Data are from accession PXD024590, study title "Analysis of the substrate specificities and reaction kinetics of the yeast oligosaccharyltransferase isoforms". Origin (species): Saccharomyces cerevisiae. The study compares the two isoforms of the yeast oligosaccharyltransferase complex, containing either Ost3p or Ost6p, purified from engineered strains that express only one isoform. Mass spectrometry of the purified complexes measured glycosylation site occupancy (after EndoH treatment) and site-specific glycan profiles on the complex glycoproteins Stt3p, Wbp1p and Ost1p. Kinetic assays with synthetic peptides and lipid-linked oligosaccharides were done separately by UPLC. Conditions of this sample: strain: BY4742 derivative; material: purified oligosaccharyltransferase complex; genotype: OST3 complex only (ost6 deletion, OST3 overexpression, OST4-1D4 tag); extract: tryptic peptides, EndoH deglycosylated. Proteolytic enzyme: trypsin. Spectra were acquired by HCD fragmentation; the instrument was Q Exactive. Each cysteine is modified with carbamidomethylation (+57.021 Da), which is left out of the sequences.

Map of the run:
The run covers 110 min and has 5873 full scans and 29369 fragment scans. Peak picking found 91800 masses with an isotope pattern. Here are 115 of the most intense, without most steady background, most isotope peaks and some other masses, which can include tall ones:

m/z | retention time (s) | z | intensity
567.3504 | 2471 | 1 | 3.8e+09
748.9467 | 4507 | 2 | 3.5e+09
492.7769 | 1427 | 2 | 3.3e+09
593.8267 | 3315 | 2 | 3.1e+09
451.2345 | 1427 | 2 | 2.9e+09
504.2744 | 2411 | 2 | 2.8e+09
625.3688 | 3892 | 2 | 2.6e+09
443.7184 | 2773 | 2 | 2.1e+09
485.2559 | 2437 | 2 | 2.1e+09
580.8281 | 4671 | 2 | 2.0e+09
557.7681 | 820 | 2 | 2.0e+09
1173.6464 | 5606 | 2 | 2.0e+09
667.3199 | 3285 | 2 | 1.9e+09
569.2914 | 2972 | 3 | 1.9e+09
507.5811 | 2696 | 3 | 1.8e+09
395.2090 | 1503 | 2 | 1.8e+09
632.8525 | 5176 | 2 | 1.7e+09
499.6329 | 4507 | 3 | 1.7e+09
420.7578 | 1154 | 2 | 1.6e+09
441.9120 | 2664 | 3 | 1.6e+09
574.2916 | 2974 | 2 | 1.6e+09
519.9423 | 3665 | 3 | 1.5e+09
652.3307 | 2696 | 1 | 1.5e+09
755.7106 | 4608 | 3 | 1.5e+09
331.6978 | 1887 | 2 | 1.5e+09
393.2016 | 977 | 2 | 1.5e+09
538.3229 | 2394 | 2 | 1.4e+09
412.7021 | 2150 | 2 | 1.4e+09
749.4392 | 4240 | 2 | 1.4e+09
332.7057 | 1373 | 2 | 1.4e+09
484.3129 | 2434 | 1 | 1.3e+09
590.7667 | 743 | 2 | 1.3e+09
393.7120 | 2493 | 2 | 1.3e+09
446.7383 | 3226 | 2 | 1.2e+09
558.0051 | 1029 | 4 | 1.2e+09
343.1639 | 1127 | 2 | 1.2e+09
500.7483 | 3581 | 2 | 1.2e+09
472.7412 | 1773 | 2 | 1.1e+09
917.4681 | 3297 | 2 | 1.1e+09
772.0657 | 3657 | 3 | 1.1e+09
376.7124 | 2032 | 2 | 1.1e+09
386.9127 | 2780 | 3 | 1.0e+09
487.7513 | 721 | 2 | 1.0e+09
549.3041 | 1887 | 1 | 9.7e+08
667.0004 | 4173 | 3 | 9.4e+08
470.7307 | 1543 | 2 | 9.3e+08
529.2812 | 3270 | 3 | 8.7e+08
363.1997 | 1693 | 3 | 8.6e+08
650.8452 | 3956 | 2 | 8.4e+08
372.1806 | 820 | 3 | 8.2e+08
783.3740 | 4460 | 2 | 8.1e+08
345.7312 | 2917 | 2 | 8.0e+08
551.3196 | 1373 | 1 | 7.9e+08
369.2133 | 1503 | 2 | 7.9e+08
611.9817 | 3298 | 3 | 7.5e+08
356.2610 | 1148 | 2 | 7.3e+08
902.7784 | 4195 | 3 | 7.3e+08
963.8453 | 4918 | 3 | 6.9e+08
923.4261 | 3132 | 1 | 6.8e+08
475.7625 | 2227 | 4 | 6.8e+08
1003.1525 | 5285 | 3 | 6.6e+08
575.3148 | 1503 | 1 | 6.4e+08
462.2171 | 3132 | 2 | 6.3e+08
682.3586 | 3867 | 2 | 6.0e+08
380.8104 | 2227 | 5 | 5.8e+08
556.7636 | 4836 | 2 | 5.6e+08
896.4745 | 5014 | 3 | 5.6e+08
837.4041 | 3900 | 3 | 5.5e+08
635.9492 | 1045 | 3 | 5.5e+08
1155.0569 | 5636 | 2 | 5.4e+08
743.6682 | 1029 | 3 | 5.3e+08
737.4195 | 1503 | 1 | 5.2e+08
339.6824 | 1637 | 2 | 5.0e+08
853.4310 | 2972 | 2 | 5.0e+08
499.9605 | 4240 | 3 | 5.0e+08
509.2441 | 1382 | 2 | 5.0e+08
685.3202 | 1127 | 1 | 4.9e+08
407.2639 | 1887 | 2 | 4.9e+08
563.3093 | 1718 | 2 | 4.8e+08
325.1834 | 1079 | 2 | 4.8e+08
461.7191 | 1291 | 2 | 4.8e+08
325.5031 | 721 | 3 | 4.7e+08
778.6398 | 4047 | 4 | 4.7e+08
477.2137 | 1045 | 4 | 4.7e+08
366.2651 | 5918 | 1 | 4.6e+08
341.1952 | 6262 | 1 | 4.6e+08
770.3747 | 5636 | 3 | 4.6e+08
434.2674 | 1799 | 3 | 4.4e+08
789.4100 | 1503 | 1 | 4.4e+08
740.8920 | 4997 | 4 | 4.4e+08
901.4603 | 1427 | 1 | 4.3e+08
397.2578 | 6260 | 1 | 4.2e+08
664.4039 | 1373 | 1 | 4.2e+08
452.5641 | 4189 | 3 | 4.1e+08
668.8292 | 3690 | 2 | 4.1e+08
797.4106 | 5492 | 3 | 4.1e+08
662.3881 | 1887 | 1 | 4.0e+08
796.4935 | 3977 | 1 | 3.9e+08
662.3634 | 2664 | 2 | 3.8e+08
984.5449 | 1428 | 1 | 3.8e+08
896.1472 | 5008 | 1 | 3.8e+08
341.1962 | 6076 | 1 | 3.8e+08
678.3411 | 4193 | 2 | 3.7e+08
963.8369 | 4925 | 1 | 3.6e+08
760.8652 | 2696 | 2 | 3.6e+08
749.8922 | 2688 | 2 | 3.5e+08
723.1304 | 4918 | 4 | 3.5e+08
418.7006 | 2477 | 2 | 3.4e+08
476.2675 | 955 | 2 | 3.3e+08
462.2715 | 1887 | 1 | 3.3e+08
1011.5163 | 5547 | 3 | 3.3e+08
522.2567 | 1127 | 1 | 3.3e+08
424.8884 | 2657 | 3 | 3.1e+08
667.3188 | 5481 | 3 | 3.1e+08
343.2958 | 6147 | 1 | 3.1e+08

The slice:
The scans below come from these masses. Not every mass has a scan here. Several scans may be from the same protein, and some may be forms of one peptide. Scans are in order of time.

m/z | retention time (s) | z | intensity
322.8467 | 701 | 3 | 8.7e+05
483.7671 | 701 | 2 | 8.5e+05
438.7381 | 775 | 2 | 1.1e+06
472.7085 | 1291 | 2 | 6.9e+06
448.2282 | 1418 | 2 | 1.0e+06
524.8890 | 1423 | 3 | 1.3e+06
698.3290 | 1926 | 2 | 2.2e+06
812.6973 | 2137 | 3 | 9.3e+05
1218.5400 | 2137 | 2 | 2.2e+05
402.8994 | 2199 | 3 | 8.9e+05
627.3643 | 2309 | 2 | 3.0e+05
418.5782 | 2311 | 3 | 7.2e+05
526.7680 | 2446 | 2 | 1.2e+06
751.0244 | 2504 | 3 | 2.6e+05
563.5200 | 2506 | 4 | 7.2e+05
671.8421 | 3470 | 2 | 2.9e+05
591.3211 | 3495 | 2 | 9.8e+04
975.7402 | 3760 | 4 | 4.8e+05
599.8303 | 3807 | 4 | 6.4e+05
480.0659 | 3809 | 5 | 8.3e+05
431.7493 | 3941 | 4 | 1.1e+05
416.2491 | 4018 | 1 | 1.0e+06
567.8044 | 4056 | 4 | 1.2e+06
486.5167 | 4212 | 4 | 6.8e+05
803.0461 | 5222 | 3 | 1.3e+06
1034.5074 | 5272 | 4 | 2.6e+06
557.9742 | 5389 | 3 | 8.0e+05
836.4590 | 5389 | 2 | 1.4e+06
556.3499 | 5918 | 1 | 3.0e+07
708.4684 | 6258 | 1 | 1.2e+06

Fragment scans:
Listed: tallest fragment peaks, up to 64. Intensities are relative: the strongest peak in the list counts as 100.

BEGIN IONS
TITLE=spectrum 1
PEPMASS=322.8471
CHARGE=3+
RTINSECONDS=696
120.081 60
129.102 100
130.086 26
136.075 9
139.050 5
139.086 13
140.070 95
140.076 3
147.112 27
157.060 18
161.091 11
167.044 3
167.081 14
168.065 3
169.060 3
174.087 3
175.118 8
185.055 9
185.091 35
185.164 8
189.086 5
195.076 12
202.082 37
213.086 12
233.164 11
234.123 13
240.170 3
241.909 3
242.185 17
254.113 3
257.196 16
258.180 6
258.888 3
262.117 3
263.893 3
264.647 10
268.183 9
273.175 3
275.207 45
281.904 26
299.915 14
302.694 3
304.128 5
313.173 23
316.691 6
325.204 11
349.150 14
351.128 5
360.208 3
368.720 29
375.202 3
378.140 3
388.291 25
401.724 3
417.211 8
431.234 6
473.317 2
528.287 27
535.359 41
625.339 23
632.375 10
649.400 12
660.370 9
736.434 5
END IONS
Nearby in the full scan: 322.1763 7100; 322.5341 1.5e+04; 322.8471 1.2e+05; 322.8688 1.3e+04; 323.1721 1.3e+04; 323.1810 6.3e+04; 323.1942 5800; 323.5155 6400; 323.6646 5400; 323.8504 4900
Ions assigned:
120.081 → imm F
129.102 → y1-18
130.086 → y1-17
147.112 → y1
213.086 → b2-18
257.196 → y2-18
258.180 → y2-17
268.183 → y4^2+
275.207 → y2
316.691 → y5-17^2+
325.204 → y5^2+
349.150 → int. SNF
360.208 → y6-17^2+
368.720 → y6^2+
375.202 → int. NFI
388.291 → y3
535.359 → y4
632.375 → y5-17
649.400 → y5
736.434 → y6
Peptide: ETSNFIKK
Assignment confidence: 0.99

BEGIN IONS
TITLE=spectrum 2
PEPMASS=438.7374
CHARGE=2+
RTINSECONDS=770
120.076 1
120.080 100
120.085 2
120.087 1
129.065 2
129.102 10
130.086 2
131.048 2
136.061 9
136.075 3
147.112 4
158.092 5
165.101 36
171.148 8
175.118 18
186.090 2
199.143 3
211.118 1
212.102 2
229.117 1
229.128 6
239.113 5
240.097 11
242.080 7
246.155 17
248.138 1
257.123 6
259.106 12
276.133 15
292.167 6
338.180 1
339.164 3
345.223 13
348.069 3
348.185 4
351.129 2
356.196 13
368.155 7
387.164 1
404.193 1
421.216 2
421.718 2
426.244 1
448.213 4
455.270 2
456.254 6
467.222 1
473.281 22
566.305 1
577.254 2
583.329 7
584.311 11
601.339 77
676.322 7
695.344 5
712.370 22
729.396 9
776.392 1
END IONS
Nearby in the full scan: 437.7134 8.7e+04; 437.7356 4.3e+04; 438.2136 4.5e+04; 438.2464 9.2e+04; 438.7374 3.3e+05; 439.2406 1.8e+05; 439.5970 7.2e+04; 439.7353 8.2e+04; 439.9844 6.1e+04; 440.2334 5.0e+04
Ions assigned:
120.080 → imm F
158.092 → y1-17
175.118 → y1
229.128 → y2-17
246.155 → y2
248.138 → a2
257.123 → int. QQ
259.106 → b2-17
276.133 → b2
345.223 → y3
387.164 → b3-17
404.193 → b3
455.270 → y4-18
456.254 → y4-17
473.281 → y4
584.311 → y5-17
601.339 → y5
712.370 → y6-17
729.396 → y6
Peptide: FQQQVAR
Assignment confidence: 0.99

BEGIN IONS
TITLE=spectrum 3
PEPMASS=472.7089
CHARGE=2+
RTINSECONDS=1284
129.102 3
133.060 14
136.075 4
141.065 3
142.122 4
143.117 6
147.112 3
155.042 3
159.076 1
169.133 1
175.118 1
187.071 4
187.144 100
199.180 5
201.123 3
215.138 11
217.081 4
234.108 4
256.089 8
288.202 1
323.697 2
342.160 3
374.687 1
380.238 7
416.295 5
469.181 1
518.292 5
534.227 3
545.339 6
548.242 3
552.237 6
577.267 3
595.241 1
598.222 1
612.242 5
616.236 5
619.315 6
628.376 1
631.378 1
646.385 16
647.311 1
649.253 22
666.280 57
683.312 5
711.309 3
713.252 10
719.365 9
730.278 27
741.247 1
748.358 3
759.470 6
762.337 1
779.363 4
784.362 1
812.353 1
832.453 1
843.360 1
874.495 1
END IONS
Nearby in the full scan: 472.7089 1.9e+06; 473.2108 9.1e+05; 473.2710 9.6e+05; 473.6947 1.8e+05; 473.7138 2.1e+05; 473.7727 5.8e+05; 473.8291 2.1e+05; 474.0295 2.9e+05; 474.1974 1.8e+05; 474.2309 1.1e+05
Ions assigned: no ion series assigned
Peptide: no confident match
Seems to contain ions of: ADLTELRK (2+, m/z 473.27): y1 147.112, b2 187.071, y3 416.295, y4 545.339, y5 646.385, y6 759.470, y7 874.495

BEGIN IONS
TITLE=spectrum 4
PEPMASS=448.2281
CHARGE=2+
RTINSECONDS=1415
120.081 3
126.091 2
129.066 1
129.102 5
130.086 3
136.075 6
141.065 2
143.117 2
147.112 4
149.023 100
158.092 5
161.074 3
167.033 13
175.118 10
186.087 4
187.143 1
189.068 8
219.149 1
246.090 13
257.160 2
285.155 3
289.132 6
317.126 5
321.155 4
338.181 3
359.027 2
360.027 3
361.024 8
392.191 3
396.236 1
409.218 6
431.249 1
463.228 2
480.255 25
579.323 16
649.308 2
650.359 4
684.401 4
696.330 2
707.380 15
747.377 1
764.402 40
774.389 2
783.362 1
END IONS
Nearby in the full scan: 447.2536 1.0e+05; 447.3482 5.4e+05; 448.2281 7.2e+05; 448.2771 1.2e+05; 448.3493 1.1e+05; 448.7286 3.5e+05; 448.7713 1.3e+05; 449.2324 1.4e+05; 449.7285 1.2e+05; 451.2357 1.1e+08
Ions assigned:
129.066 → int. GA
136.075 → imm Y
158.092 → y1-17
161.074 → a2
175.118 → y1
186.087 → int. GGA
189.068 → b2
246.090 → b3
285.155 → int. GGAV
289.132 → a4
317.126 → b4
321.155 → y2-17
338.181 → y2
392.191 → y3-17
409.218 → y3
463.228 → y4-17
480.255 → y4
579.323 → y5
650.359 → y6
707.380 → y7
747.377 → y8-17
764.402 → y8
Peptide: MGGAVAAYR
Assignment confidence: 0.99

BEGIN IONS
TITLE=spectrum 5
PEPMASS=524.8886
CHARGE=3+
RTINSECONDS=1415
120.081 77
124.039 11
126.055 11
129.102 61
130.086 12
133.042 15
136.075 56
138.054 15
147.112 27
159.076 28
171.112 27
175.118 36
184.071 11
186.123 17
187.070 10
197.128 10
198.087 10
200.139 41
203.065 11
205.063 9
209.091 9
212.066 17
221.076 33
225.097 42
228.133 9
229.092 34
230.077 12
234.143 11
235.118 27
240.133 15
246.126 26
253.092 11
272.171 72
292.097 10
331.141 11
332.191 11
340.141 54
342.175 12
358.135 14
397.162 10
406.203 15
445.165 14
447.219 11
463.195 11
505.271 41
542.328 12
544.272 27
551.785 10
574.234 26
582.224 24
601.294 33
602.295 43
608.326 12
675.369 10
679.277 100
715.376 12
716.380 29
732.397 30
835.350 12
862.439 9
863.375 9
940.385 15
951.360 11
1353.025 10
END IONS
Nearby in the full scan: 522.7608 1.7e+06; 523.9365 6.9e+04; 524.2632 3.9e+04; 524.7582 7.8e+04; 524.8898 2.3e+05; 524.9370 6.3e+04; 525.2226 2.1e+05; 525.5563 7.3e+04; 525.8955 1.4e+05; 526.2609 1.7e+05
Ions assigned:
120.081 → imm F
203.065 → y2-18
221.076 → y2
292.097 → b3
340.141 → y6^2+
342.175 → int. NNL
358.135 → y3
397.162 → y7^2+
445.165 → y4
574.234 → int. PHSHD
582.224 → y5
679.277 → y6
940.385 → y8
Peptide: SGM[+15.9949]NNLFNPHSHDS
Assignment confidence: 0.99

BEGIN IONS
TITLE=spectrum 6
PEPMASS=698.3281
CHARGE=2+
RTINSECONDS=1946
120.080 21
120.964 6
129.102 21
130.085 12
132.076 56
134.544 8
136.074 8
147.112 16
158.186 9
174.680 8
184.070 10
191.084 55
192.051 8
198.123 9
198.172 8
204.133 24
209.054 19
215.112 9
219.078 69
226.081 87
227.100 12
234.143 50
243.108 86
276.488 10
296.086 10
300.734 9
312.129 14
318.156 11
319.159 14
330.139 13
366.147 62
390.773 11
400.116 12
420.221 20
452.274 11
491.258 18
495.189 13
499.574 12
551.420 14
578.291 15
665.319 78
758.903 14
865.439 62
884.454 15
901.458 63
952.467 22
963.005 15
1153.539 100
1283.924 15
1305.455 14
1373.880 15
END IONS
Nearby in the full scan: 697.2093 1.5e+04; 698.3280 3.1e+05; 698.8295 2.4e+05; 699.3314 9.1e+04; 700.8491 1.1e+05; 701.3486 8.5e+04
Ions assigned:
129.102 → y1-18
130.085 → y1-17
147.112 → y1
215.112 → a2
226.081 → b2-17
234.143 → y2
243.108 → b2
312.129 → b3-18
330.139 → b3
420.221 → y3
491.258 → y4
578.291 → y5
665.319 → y6
865.439 → y8
952.467 → y9
1153.539 → y11
Peptide: NQSNSSISSAWSK
Assignment confidence: 0.99

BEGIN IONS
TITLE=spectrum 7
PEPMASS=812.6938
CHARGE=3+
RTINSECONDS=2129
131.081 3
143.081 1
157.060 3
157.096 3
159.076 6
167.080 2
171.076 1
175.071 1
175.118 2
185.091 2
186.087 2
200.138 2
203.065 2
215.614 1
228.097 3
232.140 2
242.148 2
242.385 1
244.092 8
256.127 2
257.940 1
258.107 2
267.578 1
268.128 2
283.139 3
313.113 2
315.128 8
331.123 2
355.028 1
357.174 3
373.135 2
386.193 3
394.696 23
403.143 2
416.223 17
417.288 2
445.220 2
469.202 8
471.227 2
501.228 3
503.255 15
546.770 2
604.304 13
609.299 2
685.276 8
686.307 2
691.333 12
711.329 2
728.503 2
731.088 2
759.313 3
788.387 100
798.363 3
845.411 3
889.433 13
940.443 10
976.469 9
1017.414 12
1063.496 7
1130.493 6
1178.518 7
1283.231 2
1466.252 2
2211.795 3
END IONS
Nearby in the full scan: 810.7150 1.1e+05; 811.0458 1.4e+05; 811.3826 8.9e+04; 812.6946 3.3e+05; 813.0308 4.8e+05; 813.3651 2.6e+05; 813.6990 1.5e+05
Ions assigned:
131.081 → a2
157.060 → int. SS-18
157.096 → int. SP-28
159.076 → b2
167.080 → int. SP-18
175.071 → int. SS
175.118 → y1
185.091 → int. SP
186.087 → int. AN
203.065 → int. DS
228.097 → b3-18
232.140 → y2
242.148 → int. IQ
244.092 → int. QD
256.127 → int. SPA
283.139 → int. PAN
313.113 → int. QDS-18
315.128 → b4-18
331.123 → int. QDS
357.174 → int. DIQ
394.696 → y8^2+
403.143 → int. ADTD
416.223 → y4
445.220 → y9^2+
469.202 → int. PANAD
501.228 → b6
503.255 → y5
604.304 → y6
686.307 → b8
691.333 → y7
788.387 → y8
889.433 → y9
976.469 → y10
1017.414 → b11
1063.496 → y11
1130.493 → b12
1178.518 → y12
Peptide: SASSPANADTDIQDSSTPSTSPSGR
Assignment confidence: 0.99

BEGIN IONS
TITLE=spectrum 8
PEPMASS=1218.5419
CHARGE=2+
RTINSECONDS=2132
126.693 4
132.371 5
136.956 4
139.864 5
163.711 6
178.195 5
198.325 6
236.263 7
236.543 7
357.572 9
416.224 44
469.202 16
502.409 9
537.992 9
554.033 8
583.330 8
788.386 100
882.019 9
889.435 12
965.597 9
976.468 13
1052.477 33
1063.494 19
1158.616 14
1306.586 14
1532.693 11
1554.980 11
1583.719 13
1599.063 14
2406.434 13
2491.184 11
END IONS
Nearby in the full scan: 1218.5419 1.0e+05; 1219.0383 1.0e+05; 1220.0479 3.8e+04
The same neutral mass as scan 7, in a different charge state and at about the same time. The peaks in common include scan 7's y4, y8, y9, y10 and y11.
Ions assigned:
416.224 → y4
469.202 → int. PANAD
788.386 → y8
889.435 → y9
976.468 → y10
1052.477 → y21^2+
1063.494 → y11
1306.586 → y13
Peptide: SASSPANADTDIQDSSTPSTSPSGR
Assignment confidence: 0.90

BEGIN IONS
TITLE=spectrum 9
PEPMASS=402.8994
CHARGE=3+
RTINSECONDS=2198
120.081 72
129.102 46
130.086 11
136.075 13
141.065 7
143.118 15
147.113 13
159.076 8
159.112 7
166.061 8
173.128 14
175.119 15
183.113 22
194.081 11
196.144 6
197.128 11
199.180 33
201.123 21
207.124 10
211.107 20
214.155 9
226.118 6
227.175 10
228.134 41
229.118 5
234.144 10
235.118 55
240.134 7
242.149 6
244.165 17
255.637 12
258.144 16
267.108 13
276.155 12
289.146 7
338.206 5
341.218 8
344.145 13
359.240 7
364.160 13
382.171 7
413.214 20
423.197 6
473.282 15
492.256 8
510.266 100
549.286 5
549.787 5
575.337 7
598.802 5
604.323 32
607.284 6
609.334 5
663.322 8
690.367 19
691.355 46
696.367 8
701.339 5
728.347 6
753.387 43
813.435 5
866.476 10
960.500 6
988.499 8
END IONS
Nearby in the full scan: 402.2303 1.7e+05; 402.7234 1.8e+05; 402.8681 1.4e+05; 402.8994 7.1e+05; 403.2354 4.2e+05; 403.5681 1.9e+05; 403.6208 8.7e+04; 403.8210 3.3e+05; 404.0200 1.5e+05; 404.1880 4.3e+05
Ions assigned:
129.102 → y1-18
130.086 → y1-17
147.113 → y1
211.107 → b2-17
228.134 → b2
255.637 → y4^2+
258.144 → y2-18
276.155 → y2
341.218 → b3
364.160 → int. PHE
413.214 → y3
492.256 → y4-18
510.266 → y4
609.334 → y5
696.367 → y6
753.387 → y7
866.476 → y8
Peptide: VQLLGSVPHEK
Assignment confidence: 0.99

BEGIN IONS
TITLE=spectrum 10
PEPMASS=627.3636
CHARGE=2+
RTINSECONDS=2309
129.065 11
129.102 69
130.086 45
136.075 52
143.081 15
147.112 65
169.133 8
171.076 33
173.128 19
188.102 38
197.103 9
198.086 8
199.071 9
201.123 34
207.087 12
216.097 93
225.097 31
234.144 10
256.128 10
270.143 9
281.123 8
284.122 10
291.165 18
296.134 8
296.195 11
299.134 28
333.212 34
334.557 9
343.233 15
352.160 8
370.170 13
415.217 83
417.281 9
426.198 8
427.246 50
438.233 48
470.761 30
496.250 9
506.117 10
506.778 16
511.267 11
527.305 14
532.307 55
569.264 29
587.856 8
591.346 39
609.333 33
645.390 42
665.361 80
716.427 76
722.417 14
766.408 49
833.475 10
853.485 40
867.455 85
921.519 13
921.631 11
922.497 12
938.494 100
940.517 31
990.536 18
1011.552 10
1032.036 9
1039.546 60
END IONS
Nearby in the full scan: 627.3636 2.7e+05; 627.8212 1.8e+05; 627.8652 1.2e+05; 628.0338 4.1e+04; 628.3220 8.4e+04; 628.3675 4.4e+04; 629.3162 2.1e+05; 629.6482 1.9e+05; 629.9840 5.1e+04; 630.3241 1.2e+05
Ions assigned:
129.102 → y1-18
130.086 → y1-17
147.112 → y1
173.128 → a2
201.123 → b2
296.134 → int. SHA
296.195 → b3-18
333.212 → y3
427.246 → y8^2+
470.761 → y9^2+
527.305 → y10^2+
532.307 → y5
609.333 → b6
645.390 → y6
716.427 → y7
722.417 → b7
853.485 → y8
921.519 → b9
940.517 → y9
990.536 → b10-18
Peptide: LSISHAIAQSVK
Assignment confidence: 0.99

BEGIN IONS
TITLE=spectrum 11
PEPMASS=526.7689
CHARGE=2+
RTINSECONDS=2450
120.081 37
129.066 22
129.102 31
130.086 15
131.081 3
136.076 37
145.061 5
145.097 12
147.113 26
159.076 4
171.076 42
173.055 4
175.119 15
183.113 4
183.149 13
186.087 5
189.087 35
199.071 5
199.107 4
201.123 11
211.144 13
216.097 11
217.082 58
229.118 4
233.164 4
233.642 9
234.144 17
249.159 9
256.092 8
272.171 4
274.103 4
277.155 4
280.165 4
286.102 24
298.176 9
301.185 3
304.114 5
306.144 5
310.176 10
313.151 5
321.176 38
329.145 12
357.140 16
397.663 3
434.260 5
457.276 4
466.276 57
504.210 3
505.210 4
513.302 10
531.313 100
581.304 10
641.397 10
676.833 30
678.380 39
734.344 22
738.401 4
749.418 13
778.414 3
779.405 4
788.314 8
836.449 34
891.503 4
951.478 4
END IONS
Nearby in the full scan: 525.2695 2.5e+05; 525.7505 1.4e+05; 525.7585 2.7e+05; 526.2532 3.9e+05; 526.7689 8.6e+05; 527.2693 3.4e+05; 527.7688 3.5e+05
Ions assigned:
120.081 → imm F
129.102 → y1-18
130.086 → y1-17
131.081 → int. SA-28
147.113 → y1
159.076 → int. SA
183.113 → int. LS-18
183.149 → int. PL-28
189.087 → a2
199.071 → b2-18
201.123 → int. LS
211.144 → int. PL
217.082 → b2
234.144 → y2
256.092 → int. DSA-18
274.103 → int. DSA
280.165 → int. PLS-18
286.102 → b3-18
298.176 → int. PLS
304.114 → b3
306.144 → int. SAF
321.176 → y3
357.140 → b4-18
434.260 → y4
504.210 → b5-18
513.302 → y5-18
531.313 → y5
678.380 → y6
749.418 → y7
836.449 → y8
951.478 → y9
Peptide: TDSAFPLSSK
Assignment confidence: 0.99

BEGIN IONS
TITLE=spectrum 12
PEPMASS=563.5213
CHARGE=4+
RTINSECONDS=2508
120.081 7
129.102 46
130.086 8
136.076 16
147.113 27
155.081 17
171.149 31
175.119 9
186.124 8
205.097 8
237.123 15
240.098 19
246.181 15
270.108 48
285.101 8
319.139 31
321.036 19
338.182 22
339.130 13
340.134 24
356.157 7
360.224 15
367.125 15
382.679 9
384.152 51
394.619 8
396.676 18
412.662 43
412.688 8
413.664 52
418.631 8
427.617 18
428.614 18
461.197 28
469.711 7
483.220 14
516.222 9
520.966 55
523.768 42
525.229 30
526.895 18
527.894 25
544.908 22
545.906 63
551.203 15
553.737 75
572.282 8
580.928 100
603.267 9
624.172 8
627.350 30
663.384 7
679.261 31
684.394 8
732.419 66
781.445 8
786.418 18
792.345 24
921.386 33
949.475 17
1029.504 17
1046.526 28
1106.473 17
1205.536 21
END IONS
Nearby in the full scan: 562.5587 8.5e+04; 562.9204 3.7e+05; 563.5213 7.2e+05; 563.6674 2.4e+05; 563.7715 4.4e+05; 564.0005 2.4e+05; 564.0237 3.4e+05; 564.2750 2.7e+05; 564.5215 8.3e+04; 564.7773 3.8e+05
Ions assigned:
120.081 → imm F
129.102 → y1-18
130.086 → y1-17
147.113 → y1
246.181 → y2
270.108 → int. PGD
285.101 → b2
319.139 → int. GFN
340.134 → b5^2+
360.224 → y3
384.152 → int. PGDN
396.676 → b6^2+
461.197 → b7^2+
483.220 → int. PGDNV
516.222 → b8-18^2+
523.768 → y10^2+
525.229 → b8^2+
551.203 → b4
553.737 → b9^2+
603.267 → b10^2+
663.384 → y6
679.261 → b5
792.345 → b6
921.386 → b7
949.475 → y9
1029.504 → y10-17
1046.526 → y10
1106.473 → b9
1205.536 → b10
Peptide: M[+15.9949]HHEQLEQGVPGDNVGFNVK
Assignment confidence: 0.98

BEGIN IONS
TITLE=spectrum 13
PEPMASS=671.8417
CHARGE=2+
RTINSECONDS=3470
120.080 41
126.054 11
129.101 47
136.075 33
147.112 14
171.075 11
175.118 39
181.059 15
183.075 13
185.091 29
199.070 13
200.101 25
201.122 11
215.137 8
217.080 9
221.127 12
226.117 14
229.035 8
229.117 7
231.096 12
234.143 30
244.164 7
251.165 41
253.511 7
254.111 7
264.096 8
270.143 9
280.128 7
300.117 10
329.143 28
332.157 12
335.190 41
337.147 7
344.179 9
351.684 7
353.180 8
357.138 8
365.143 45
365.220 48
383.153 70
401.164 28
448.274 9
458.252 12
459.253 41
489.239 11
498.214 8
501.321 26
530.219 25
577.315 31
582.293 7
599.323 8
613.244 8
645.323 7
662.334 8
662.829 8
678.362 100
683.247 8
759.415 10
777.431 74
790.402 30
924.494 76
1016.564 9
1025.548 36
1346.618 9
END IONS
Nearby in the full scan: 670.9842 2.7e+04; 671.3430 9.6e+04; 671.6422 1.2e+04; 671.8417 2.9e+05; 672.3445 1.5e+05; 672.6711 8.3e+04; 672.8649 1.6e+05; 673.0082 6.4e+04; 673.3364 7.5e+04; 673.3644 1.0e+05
Ions assigned:
120.080 → imm F
129.101 → y1-18
147.112 → y1
199.070 → b2-18
217.080 → b2
234.143 → y2
300.117 → b3-18
335.190 → y3
344.179 → int. TEL
401.164 → b4-18
448.274 → y4
577.315 → y5
662.829 → p-18^2+
678.362 → y6
759.415 → y7-18
777.431 → y7
924.494 → y8
1025.548 → y9
Peptide: ESTTFVTELTSK
Assignment confidence: 0.99

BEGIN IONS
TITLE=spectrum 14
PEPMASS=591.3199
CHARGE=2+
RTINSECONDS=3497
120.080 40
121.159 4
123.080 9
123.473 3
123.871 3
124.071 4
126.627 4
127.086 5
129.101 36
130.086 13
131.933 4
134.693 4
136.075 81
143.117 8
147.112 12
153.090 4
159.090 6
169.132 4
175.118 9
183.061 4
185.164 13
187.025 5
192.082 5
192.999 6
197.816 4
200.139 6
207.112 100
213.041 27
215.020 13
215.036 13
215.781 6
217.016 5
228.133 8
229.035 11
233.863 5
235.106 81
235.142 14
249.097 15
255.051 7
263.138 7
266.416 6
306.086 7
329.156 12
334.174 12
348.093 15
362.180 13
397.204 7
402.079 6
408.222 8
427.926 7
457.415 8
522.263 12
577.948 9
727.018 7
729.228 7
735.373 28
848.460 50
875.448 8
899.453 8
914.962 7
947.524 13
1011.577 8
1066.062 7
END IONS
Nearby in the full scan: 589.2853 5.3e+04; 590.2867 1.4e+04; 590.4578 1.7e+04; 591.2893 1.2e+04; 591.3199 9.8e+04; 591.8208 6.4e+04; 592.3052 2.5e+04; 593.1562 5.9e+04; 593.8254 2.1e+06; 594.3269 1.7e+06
Ions assigned:
120.080 → imm F
129.101 → y1-18
130.086 → y1-17
136.075 → imm Y
147.112 → y1
200.139 → int. LN-28
207.112 → a2
228.133 → int. LN
235.106 → b2
235.142 → int. YV-28
263.138 → int. YV
334.174 → b3
408.222 → y3
522.263 → y4
735.373 → y6
848.460 → y7
947.524 → y8
Peptide: AYVLNVNNFK
Assignment confidence: 0.99

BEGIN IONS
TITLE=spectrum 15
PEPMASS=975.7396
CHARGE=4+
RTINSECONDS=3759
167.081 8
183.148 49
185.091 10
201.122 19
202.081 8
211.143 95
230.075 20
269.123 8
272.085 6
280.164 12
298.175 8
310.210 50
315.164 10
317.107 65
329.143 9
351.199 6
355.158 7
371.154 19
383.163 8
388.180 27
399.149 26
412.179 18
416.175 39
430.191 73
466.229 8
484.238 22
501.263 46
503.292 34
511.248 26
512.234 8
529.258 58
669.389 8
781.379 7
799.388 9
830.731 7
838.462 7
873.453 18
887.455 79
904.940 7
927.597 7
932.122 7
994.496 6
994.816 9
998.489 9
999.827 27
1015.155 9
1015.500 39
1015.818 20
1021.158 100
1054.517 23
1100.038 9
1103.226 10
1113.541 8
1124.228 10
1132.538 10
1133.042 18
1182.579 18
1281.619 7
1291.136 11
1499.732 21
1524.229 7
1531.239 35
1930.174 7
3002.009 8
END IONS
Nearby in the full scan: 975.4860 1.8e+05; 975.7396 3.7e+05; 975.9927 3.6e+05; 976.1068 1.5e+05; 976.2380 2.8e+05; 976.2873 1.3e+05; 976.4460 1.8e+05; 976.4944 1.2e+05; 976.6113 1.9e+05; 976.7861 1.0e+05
Ions assigned:
201.122 → b2
269.123 → int. PGN
310.210 → int. VPI
315.164 → b3
317.107 → int. SND
329.143 → int. NDV
383.163 → int. PGNN
412.179 → b4-18
416.175 → int. SNDV
430.191 → b4
501.263 → a5
503.292 → y4
511.248 → b5-18
512.234 → b5-17
529.258 → b5
838.462 → b8
887.455 → y8
998.489 → y9-17
1015.500 → y9
1021.158 → y28^3+
1124.228 → y31^3+
1531.239 → y28^2+
Peptide: LSNDVPIVPGNNTTLTPSHSNILTM[+15.9949]NHQPTADNITR picked at isotope +1
Assignment confidence: 0.85

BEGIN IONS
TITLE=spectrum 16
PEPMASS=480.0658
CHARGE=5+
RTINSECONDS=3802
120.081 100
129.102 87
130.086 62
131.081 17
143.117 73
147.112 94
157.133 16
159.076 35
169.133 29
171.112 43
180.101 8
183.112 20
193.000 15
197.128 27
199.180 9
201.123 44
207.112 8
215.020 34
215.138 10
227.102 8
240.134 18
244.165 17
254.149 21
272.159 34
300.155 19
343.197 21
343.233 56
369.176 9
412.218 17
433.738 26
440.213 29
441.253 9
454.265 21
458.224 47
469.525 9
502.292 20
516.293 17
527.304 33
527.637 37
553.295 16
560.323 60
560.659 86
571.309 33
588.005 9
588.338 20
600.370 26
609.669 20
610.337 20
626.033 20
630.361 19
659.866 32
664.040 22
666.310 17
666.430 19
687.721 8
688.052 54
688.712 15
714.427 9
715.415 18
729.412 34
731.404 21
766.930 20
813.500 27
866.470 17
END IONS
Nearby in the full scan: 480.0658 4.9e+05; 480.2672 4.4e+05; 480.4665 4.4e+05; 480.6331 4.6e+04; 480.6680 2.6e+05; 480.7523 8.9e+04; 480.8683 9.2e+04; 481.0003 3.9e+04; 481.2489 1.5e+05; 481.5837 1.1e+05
Ions assigned:
120.081 → imm F
129.102 → y1-18
130.086 → y1-17
131.081 → a2
143.117 → int. GL-28
147.112 → y1
159.076 → b2
169.133 → int. PV-28
171.112 → int. GL
183.112 → int. SI-18
197.128 → int. PV
201.123 → int. SI
227.102 → int. EP
244.165 → a3
254.149 → b3-18
272.159 → b3
300.155 → int. LAD
343.197 → b4
343.233 → y3
433.738 → y7^2+
440.213 → b5-18
454.265 → y4-18
458.224 → b5
516.293 → int. M[+15.9949]VLR
527.304 → y13^3+
527.637 → y13^3+ isotope
553.295 → b6-18
560.323 → y14^3+
560.659 → y14^3+ isotope
571.309 → b6
600.370 → y5
729.412 → y6
866.470 → y7
Peptide: TGLADLM[+15.9949]VLRPSIFHEKEPVK
Assignment confidence: 0.99

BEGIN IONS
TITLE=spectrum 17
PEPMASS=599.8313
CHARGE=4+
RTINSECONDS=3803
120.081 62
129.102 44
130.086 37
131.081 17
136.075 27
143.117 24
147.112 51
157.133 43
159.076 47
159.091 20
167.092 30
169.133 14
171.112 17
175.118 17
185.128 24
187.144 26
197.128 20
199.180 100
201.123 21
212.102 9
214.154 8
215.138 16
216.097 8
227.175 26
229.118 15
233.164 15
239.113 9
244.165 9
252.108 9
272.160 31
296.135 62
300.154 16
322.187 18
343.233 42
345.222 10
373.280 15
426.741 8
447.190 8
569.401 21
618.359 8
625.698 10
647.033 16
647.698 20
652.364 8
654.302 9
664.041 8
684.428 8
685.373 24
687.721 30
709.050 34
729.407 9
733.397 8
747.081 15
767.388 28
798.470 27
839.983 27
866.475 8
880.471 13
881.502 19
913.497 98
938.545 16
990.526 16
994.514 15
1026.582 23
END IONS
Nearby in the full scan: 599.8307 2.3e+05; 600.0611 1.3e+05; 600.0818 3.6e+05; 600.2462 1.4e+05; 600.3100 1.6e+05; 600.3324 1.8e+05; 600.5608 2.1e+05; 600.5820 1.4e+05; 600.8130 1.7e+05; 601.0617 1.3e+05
The same neutral mass as scan 16, at another charge and at about the same time. The peaks in common include scan 16's b2, b3, y1, y3, y6 and y7.
Ions assigned:
120.081 → imm F
129.102 → y1-18
130.086 → y1-17
131.081 → a2
147.112 → y1
159.076 → b2
244.165 → a3
272.160 → b3
300.154 → int. LAD
343.233 → y3
447.190 → int. ADLM[+15.9949]
647.033 → y16^3+
709.050 → y18^3+
729.407 → y6
839.983 → y14^2+
866.475 → y7
881.502 → y15-64^2+
913.497 → y15^2+
Peptide: TGLADLM[+15.9949]VLRPSIFHEKEPVK
Assignment confidence: 0.90

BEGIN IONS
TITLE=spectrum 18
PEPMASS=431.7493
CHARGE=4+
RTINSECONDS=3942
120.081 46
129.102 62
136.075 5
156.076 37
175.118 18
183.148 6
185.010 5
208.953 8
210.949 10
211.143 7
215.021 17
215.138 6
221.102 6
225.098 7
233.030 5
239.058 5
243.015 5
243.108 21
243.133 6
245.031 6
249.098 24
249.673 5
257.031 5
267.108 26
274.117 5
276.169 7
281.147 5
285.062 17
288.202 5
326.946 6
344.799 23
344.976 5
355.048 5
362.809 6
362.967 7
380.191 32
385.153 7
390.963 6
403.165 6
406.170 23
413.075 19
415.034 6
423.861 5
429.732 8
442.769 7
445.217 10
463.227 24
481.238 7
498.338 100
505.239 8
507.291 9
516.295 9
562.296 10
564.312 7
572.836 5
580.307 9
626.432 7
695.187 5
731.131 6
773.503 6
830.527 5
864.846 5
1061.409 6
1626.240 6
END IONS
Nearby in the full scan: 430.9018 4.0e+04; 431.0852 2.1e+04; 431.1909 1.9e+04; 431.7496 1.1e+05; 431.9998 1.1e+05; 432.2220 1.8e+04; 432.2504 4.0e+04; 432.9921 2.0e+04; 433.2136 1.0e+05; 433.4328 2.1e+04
Ions assigned:
120.081 → imm F
175.118 → y1
183.148 → int. PI-28
211.143 → int. PI
215.138 → int. IT
243.133 → int. LE
249.098 → b2-18
249.673 → y4^2+
267.108 → b2
276.169 → int. FK
288.202 → y2
380.191 → b3
442.769 → y7-18^2+
463.227 → b4-18
481.238 → b4
498.338 → y4
507.291 → y8-18^2+
516.295 → y8^2+
562.296 → b5-18
572.836 → y9^2+
580.307 → b5
626.432 → y5
773.503 → y6
Peptide: EHITVLEEFKPIIR
Assignment confidence: 0.99

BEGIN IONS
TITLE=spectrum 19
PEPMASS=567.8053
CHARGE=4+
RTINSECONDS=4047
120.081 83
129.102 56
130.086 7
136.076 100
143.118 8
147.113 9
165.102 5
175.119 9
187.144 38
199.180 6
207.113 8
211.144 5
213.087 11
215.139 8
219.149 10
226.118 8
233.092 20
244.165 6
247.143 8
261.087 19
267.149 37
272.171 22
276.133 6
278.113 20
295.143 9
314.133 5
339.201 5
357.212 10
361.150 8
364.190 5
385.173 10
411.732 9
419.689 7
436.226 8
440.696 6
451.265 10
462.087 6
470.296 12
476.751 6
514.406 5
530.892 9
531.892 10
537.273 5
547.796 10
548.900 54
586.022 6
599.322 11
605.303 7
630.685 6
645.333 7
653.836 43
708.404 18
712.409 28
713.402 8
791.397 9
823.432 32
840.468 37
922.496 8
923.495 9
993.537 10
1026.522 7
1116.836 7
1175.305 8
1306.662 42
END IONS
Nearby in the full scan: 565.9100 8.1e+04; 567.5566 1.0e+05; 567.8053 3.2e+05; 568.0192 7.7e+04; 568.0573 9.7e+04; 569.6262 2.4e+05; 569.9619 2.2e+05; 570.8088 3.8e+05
Ions assigned:
136.076 → imm Y
175.119 → y1
261.087 → b2-17
278.113 → b2
314.133 → int. PDT
357.212 → int. LDK
361.150 → b3-18
385.173 → int. PDTA
436.226 → y11^3+
451.265 → y3
470.296 → int. ILDK
547.796 → y9^2+
605.303 → y10^2+
653.836 → y11^2+
708.404 → y5
823.432 → y6
922.496 → y7
923.495 → y7 isotope
993.537 → y8
1306.662 → y11
Peptide: YNTILDKIPDTAVDKELYR picked at isotope +1
Assignment confidence: 0.99

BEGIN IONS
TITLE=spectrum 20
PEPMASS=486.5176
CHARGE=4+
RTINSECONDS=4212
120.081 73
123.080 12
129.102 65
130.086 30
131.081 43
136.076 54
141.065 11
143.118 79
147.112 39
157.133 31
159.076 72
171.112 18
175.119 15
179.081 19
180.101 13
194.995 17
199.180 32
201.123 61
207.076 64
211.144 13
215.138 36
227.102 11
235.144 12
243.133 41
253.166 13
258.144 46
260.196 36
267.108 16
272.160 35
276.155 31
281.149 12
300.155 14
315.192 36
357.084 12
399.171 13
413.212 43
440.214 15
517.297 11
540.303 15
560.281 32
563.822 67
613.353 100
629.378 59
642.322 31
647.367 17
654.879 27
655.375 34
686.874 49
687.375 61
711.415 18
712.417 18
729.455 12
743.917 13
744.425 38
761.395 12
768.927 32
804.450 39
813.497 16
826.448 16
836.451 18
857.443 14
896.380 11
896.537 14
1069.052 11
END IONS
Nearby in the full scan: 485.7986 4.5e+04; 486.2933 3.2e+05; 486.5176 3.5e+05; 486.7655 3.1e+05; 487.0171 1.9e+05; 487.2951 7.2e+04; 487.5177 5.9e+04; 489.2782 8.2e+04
Against scan 16, the neutral mass is about 453.25 Da lighter. Recurring here: scan 16's b2, b3 and y1. Shifted by that mass: that scan's y6 to 276.155 (y2 here), y7 to 413.212 (y3 here).
Ions assigned:
120.081 → imm F
129.102 → y1-18
130.086 → y1-17
131.081 → a2
141.065 → b2-18
147.112 → y1
159.076 → b2
258.144 → y2-18
272.160 → b3
276.155 → y2
300.155 → int. LAD
413.212 → y3
440.214 → b5-18
560.281 → y4
563.822 → y9^2+
613.353 → y10^2+
686.874 → y11^2+
687.375 → y11^2+ isotope
804.450 → y14-64^2+
836.451 → y14^2+
857.443 → y7
Peptide: TGLADLM[+15.9949]VLRPSIFHEK
Assignment confidence: 0.99

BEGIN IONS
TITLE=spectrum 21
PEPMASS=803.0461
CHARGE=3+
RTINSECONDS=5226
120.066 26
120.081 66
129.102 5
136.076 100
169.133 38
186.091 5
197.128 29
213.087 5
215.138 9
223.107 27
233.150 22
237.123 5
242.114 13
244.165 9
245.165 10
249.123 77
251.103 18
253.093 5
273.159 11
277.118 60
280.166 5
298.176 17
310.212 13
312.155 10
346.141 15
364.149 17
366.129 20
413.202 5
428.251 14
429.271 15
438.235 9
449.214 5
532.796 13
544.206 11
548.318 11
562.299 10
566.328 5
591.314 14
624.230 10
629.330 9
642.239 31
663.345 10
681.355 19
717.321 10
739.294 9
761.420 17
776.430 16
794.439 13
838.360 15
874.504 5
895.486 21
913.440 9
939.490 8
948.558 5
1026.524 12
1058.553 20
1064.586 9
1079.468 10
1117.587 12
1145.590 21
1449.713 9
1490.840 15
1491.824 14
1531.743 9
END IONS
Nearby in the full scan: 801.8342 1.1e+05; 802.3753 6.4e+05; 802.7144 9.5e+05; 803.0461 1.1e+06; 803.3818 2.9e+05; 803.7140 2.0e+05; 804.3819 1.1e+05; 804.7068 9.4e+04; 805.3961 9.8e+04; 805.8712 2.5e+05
Ions assigned: no ion series assigned
Peptide: no reliable match

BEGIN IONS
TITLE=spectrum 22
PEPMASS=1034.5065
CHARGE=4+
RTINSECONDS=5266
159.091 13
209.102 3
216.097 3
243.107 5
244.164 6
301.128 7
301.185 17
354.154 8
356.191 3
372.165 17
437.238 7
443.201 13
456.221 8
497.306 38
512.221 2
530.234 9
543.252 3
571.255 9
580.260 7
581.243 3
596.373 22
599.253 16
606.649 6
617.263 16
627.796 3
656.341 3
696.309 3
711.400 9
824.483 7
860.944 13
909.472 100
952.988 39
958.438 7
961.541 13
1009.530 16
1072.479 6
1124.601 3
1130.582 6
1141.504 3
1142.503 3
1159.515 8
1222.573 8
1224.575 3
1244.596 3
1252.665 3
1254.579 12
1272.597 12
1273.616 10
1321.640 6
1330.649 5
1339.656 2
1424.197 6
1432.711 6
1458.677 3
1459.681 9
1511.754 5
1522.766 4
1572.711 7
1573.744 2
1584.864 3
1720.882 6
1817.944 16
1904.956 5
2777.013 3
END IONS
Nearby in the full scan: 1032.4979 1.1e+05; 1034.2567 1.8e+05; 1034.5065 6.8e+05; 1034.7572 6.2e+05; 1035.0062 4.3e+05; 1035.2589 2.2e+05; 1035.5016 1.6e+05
Ions assigned:
159.091 → imm W
209.102 → int. HA
216.097 → int. NT
243.107 → int. NQ
244.164 → y2
301.128 → int. WN
301.185 → y3
354.154 → b3-18
356.191 → int. NQL
372.165 → b3
437.238 → int. PPLE
443.201 → b4
456.221 → int. PPFN
497.306 → y5
512.221 → b5-18
530.234 → b5
543.252 → int. PPFNS
571.255 → b11-18^2+
580.260 → b11^2+
596.373 → y6
599.253 → b6-18
606.649 → y16^3+
617.263 → b6
627.796 → b12-18^2+
656.341 → int. PPFNSI
696.309 → b7-18
711.400 → y7
824.483 → y8
860.944 → y15^2+
909.472 → y16^2+
952.988 → y17^2+
958.438 → b9
961.541 → y9
1009.530 → y18^2+
1072.479 → b10
1124.601 → y10
1130.582 → y20^2+
1141.504 → b11-18
1142.503 → b11-18 isotope
1159.515 → b11
1244.596 → a12
1252.665 → y11
1254.579 → b12-18
1272.597 → b12
1458.677 → b13
1459.681 → b13 isotope
1572.711 → b14
1720.882 → y15
1817.944 → y16
1904.956 → y17
Peptide: SFHASSPPFNSIWNSNTNQLSPPLEEQYHLDVPVGPK picked at isotope +1
Assignment confidence: 0.95

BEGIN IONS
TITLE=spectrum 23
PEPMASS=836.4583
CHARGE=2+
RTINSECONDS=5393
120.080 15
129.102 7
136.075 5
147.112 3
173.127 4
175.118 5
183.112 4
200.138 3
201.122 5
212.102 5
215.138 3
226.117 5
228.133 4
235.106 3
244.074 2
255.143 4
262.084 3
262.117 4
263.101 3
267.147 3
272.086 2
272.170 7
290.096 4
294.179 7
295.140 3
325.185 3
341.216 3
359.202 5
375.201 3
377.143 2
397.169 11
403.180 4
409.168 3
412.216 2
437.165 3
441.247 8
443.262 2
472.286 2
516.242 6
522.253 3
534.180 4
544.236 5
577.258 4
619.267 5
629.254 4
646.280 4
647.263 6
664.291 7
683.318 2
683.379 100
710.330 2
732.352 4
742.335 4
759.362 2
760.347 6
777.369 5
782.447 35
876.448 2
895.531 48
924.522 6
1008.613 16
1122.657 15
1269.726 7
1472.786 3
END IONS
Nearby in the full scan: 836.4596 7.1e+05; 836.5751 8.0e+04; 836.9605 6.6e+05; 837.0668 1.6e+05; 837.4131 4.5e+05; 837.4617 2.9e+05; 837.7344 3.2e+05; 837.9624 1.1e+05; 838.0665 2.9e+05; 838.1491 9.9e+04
Ions assigned:
120.080 → imm F
173.127 → a2
175.118 → y1
183.112 → b2-18
200.138 → int. NL-28
201.122 → b2
212.102 → int. PN
228.133 → int. NL
235.106 → int. DF-28
255.143 → y2-17
262.117 → int. FN
263.101 → int. DF
272.086 → int. SSD-18
272.170 → y2
290.096 → int. SSD
325.185 → int. PNL
341.216 → int. NLL
359.202 → y3
375.201 → int. FNL
377.143 → int. DFN
403.180 → b4
412.216 → int. PNLS
437.165 → int. SSDF
472.286 → y4
646.280 → b6-18
647.263 → b6-17
664.291 → b6
683.379 → y6
759.362 → b7-18
760.347 → b7-17
777.369 → b7
782.447 → y7
895.531 → y8
1008.613 → y9
1122.657 → y10
1269.726 → y11
Peptide: ISSDFNLLVPNLSPR
Assignment confidence: 0.99

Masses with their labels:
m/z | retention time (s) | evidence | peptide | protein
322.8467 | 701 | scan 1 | ETSNFIKK | TEF1
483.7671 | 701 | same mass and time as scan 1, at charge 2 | ETSNFIKK | TEF1
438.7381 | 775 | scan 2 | FQQQVAR | SYN8
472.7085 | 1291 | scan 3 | unknown | -
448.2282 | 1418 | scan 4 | MGGAVAAYR | GSF2
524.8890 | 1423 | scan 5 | SGM[+15.9949]NNLFNPHSHDS | YEL043W
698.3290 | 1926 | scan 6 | NQSNSSISSAWSK | YEL043W
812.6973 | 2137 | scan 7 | SASSPANADTDIQDSSTPSTSPSGR | YEL043W
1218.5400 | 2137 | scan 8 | SASSPANADTDIQDSSTPSTSPSGR | YEL043W
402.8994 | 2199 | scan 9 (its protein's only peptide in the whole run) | VQLLGSVPHEK | SPT14 (rests on one peptide)
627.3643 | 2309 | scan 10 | LSISHAIAQSVK | RMD1
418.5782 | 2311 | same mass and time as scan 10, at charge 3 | LSISHAIAQSVK | RMD1
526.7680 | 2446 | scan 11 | TDSAFPLSSK | HIP1
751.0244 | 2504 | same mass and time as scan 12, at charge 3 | M[+15.9949]HHEQLEQGVPGDNVGFNVK | TEF1
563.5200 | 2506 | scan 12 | M[+15.9949]HHEQLEQGVPGDNVGFNVK | TEF1
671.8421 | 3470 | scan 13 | ESTTFVTELTSK | HIP1
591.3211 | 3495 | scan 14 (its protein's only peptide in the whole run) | AYVLNVNNFK | ALG8 (rests on one peptide)
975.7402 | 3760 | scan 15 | LSNDVPIVPGNNTTLTPSHSNILTM[+15.9949]NHQPTADNITR picked at isotope +1 | YEL043W
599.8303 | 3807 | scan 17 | TGLADLM[+15.9949]VLRPSIFHEKEPVK | GSF2
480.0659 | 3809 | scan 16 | TGLADLM[+15.9949]VLRPSIFHEKEPVK | GSF2
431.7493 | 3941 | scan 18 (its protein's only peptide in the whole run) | EHITVLEEFKPIIR | COG6 (rests on one peptide)
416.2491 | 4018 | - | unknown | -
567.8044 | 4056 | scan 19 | YNTILDKIPDTAVDKELYR picked at isotope +1 | SYN8
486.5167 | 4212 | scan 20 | TGLADLM[+15.9949]VLRPSIFHEK | GSF2
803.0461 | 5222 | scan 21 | unknown | -
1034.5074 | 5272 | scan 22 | SFHASSPPFNSIWNSNTNQLSPPLEEQYHLDVPVGPK picked at isotope +1 | YEL043W
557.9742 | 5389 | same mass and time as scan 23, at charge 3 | ISSDFNLLVPNLSPR | YEL043W
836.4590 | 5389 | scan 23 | ISSDFNLLVPNLSPR | YEL043W
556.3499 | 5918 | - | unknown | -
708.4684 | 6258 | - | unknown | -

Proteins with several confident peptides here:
- Scans 1 and 12: 2 peptides of Elongation factor 1-alpha (TEF1, P02994). These scans cover residues 171-178 and 292-311 of its 458 residues.
- Scans 2 and 19: 2 peptides of Syntaxin-8 (SYN8, P31377). These scans cover residues 63-88 of its 255 residues.
- Scans 4, 16, 17 and 20: 3 peptides of Glucose-signaling factor 2 (GSF2, Q04697). These scans cover residues 37-57 and 271-279 of its 403 residues.
- Scans 5, 6, 7, 8, 15, 22 and 23: 6 peptides of Uncharacterized protein YEL043W (YEL043W, P32618). These scans cover residues 790-840, 842-878, 893-905, 910-934 and 943-956 of its 956 residues.
- Scans 11 and 13: 2 peptides of Histidine permease (HIP1, P06775). These scans cover residues 31-52 of its 603 residues.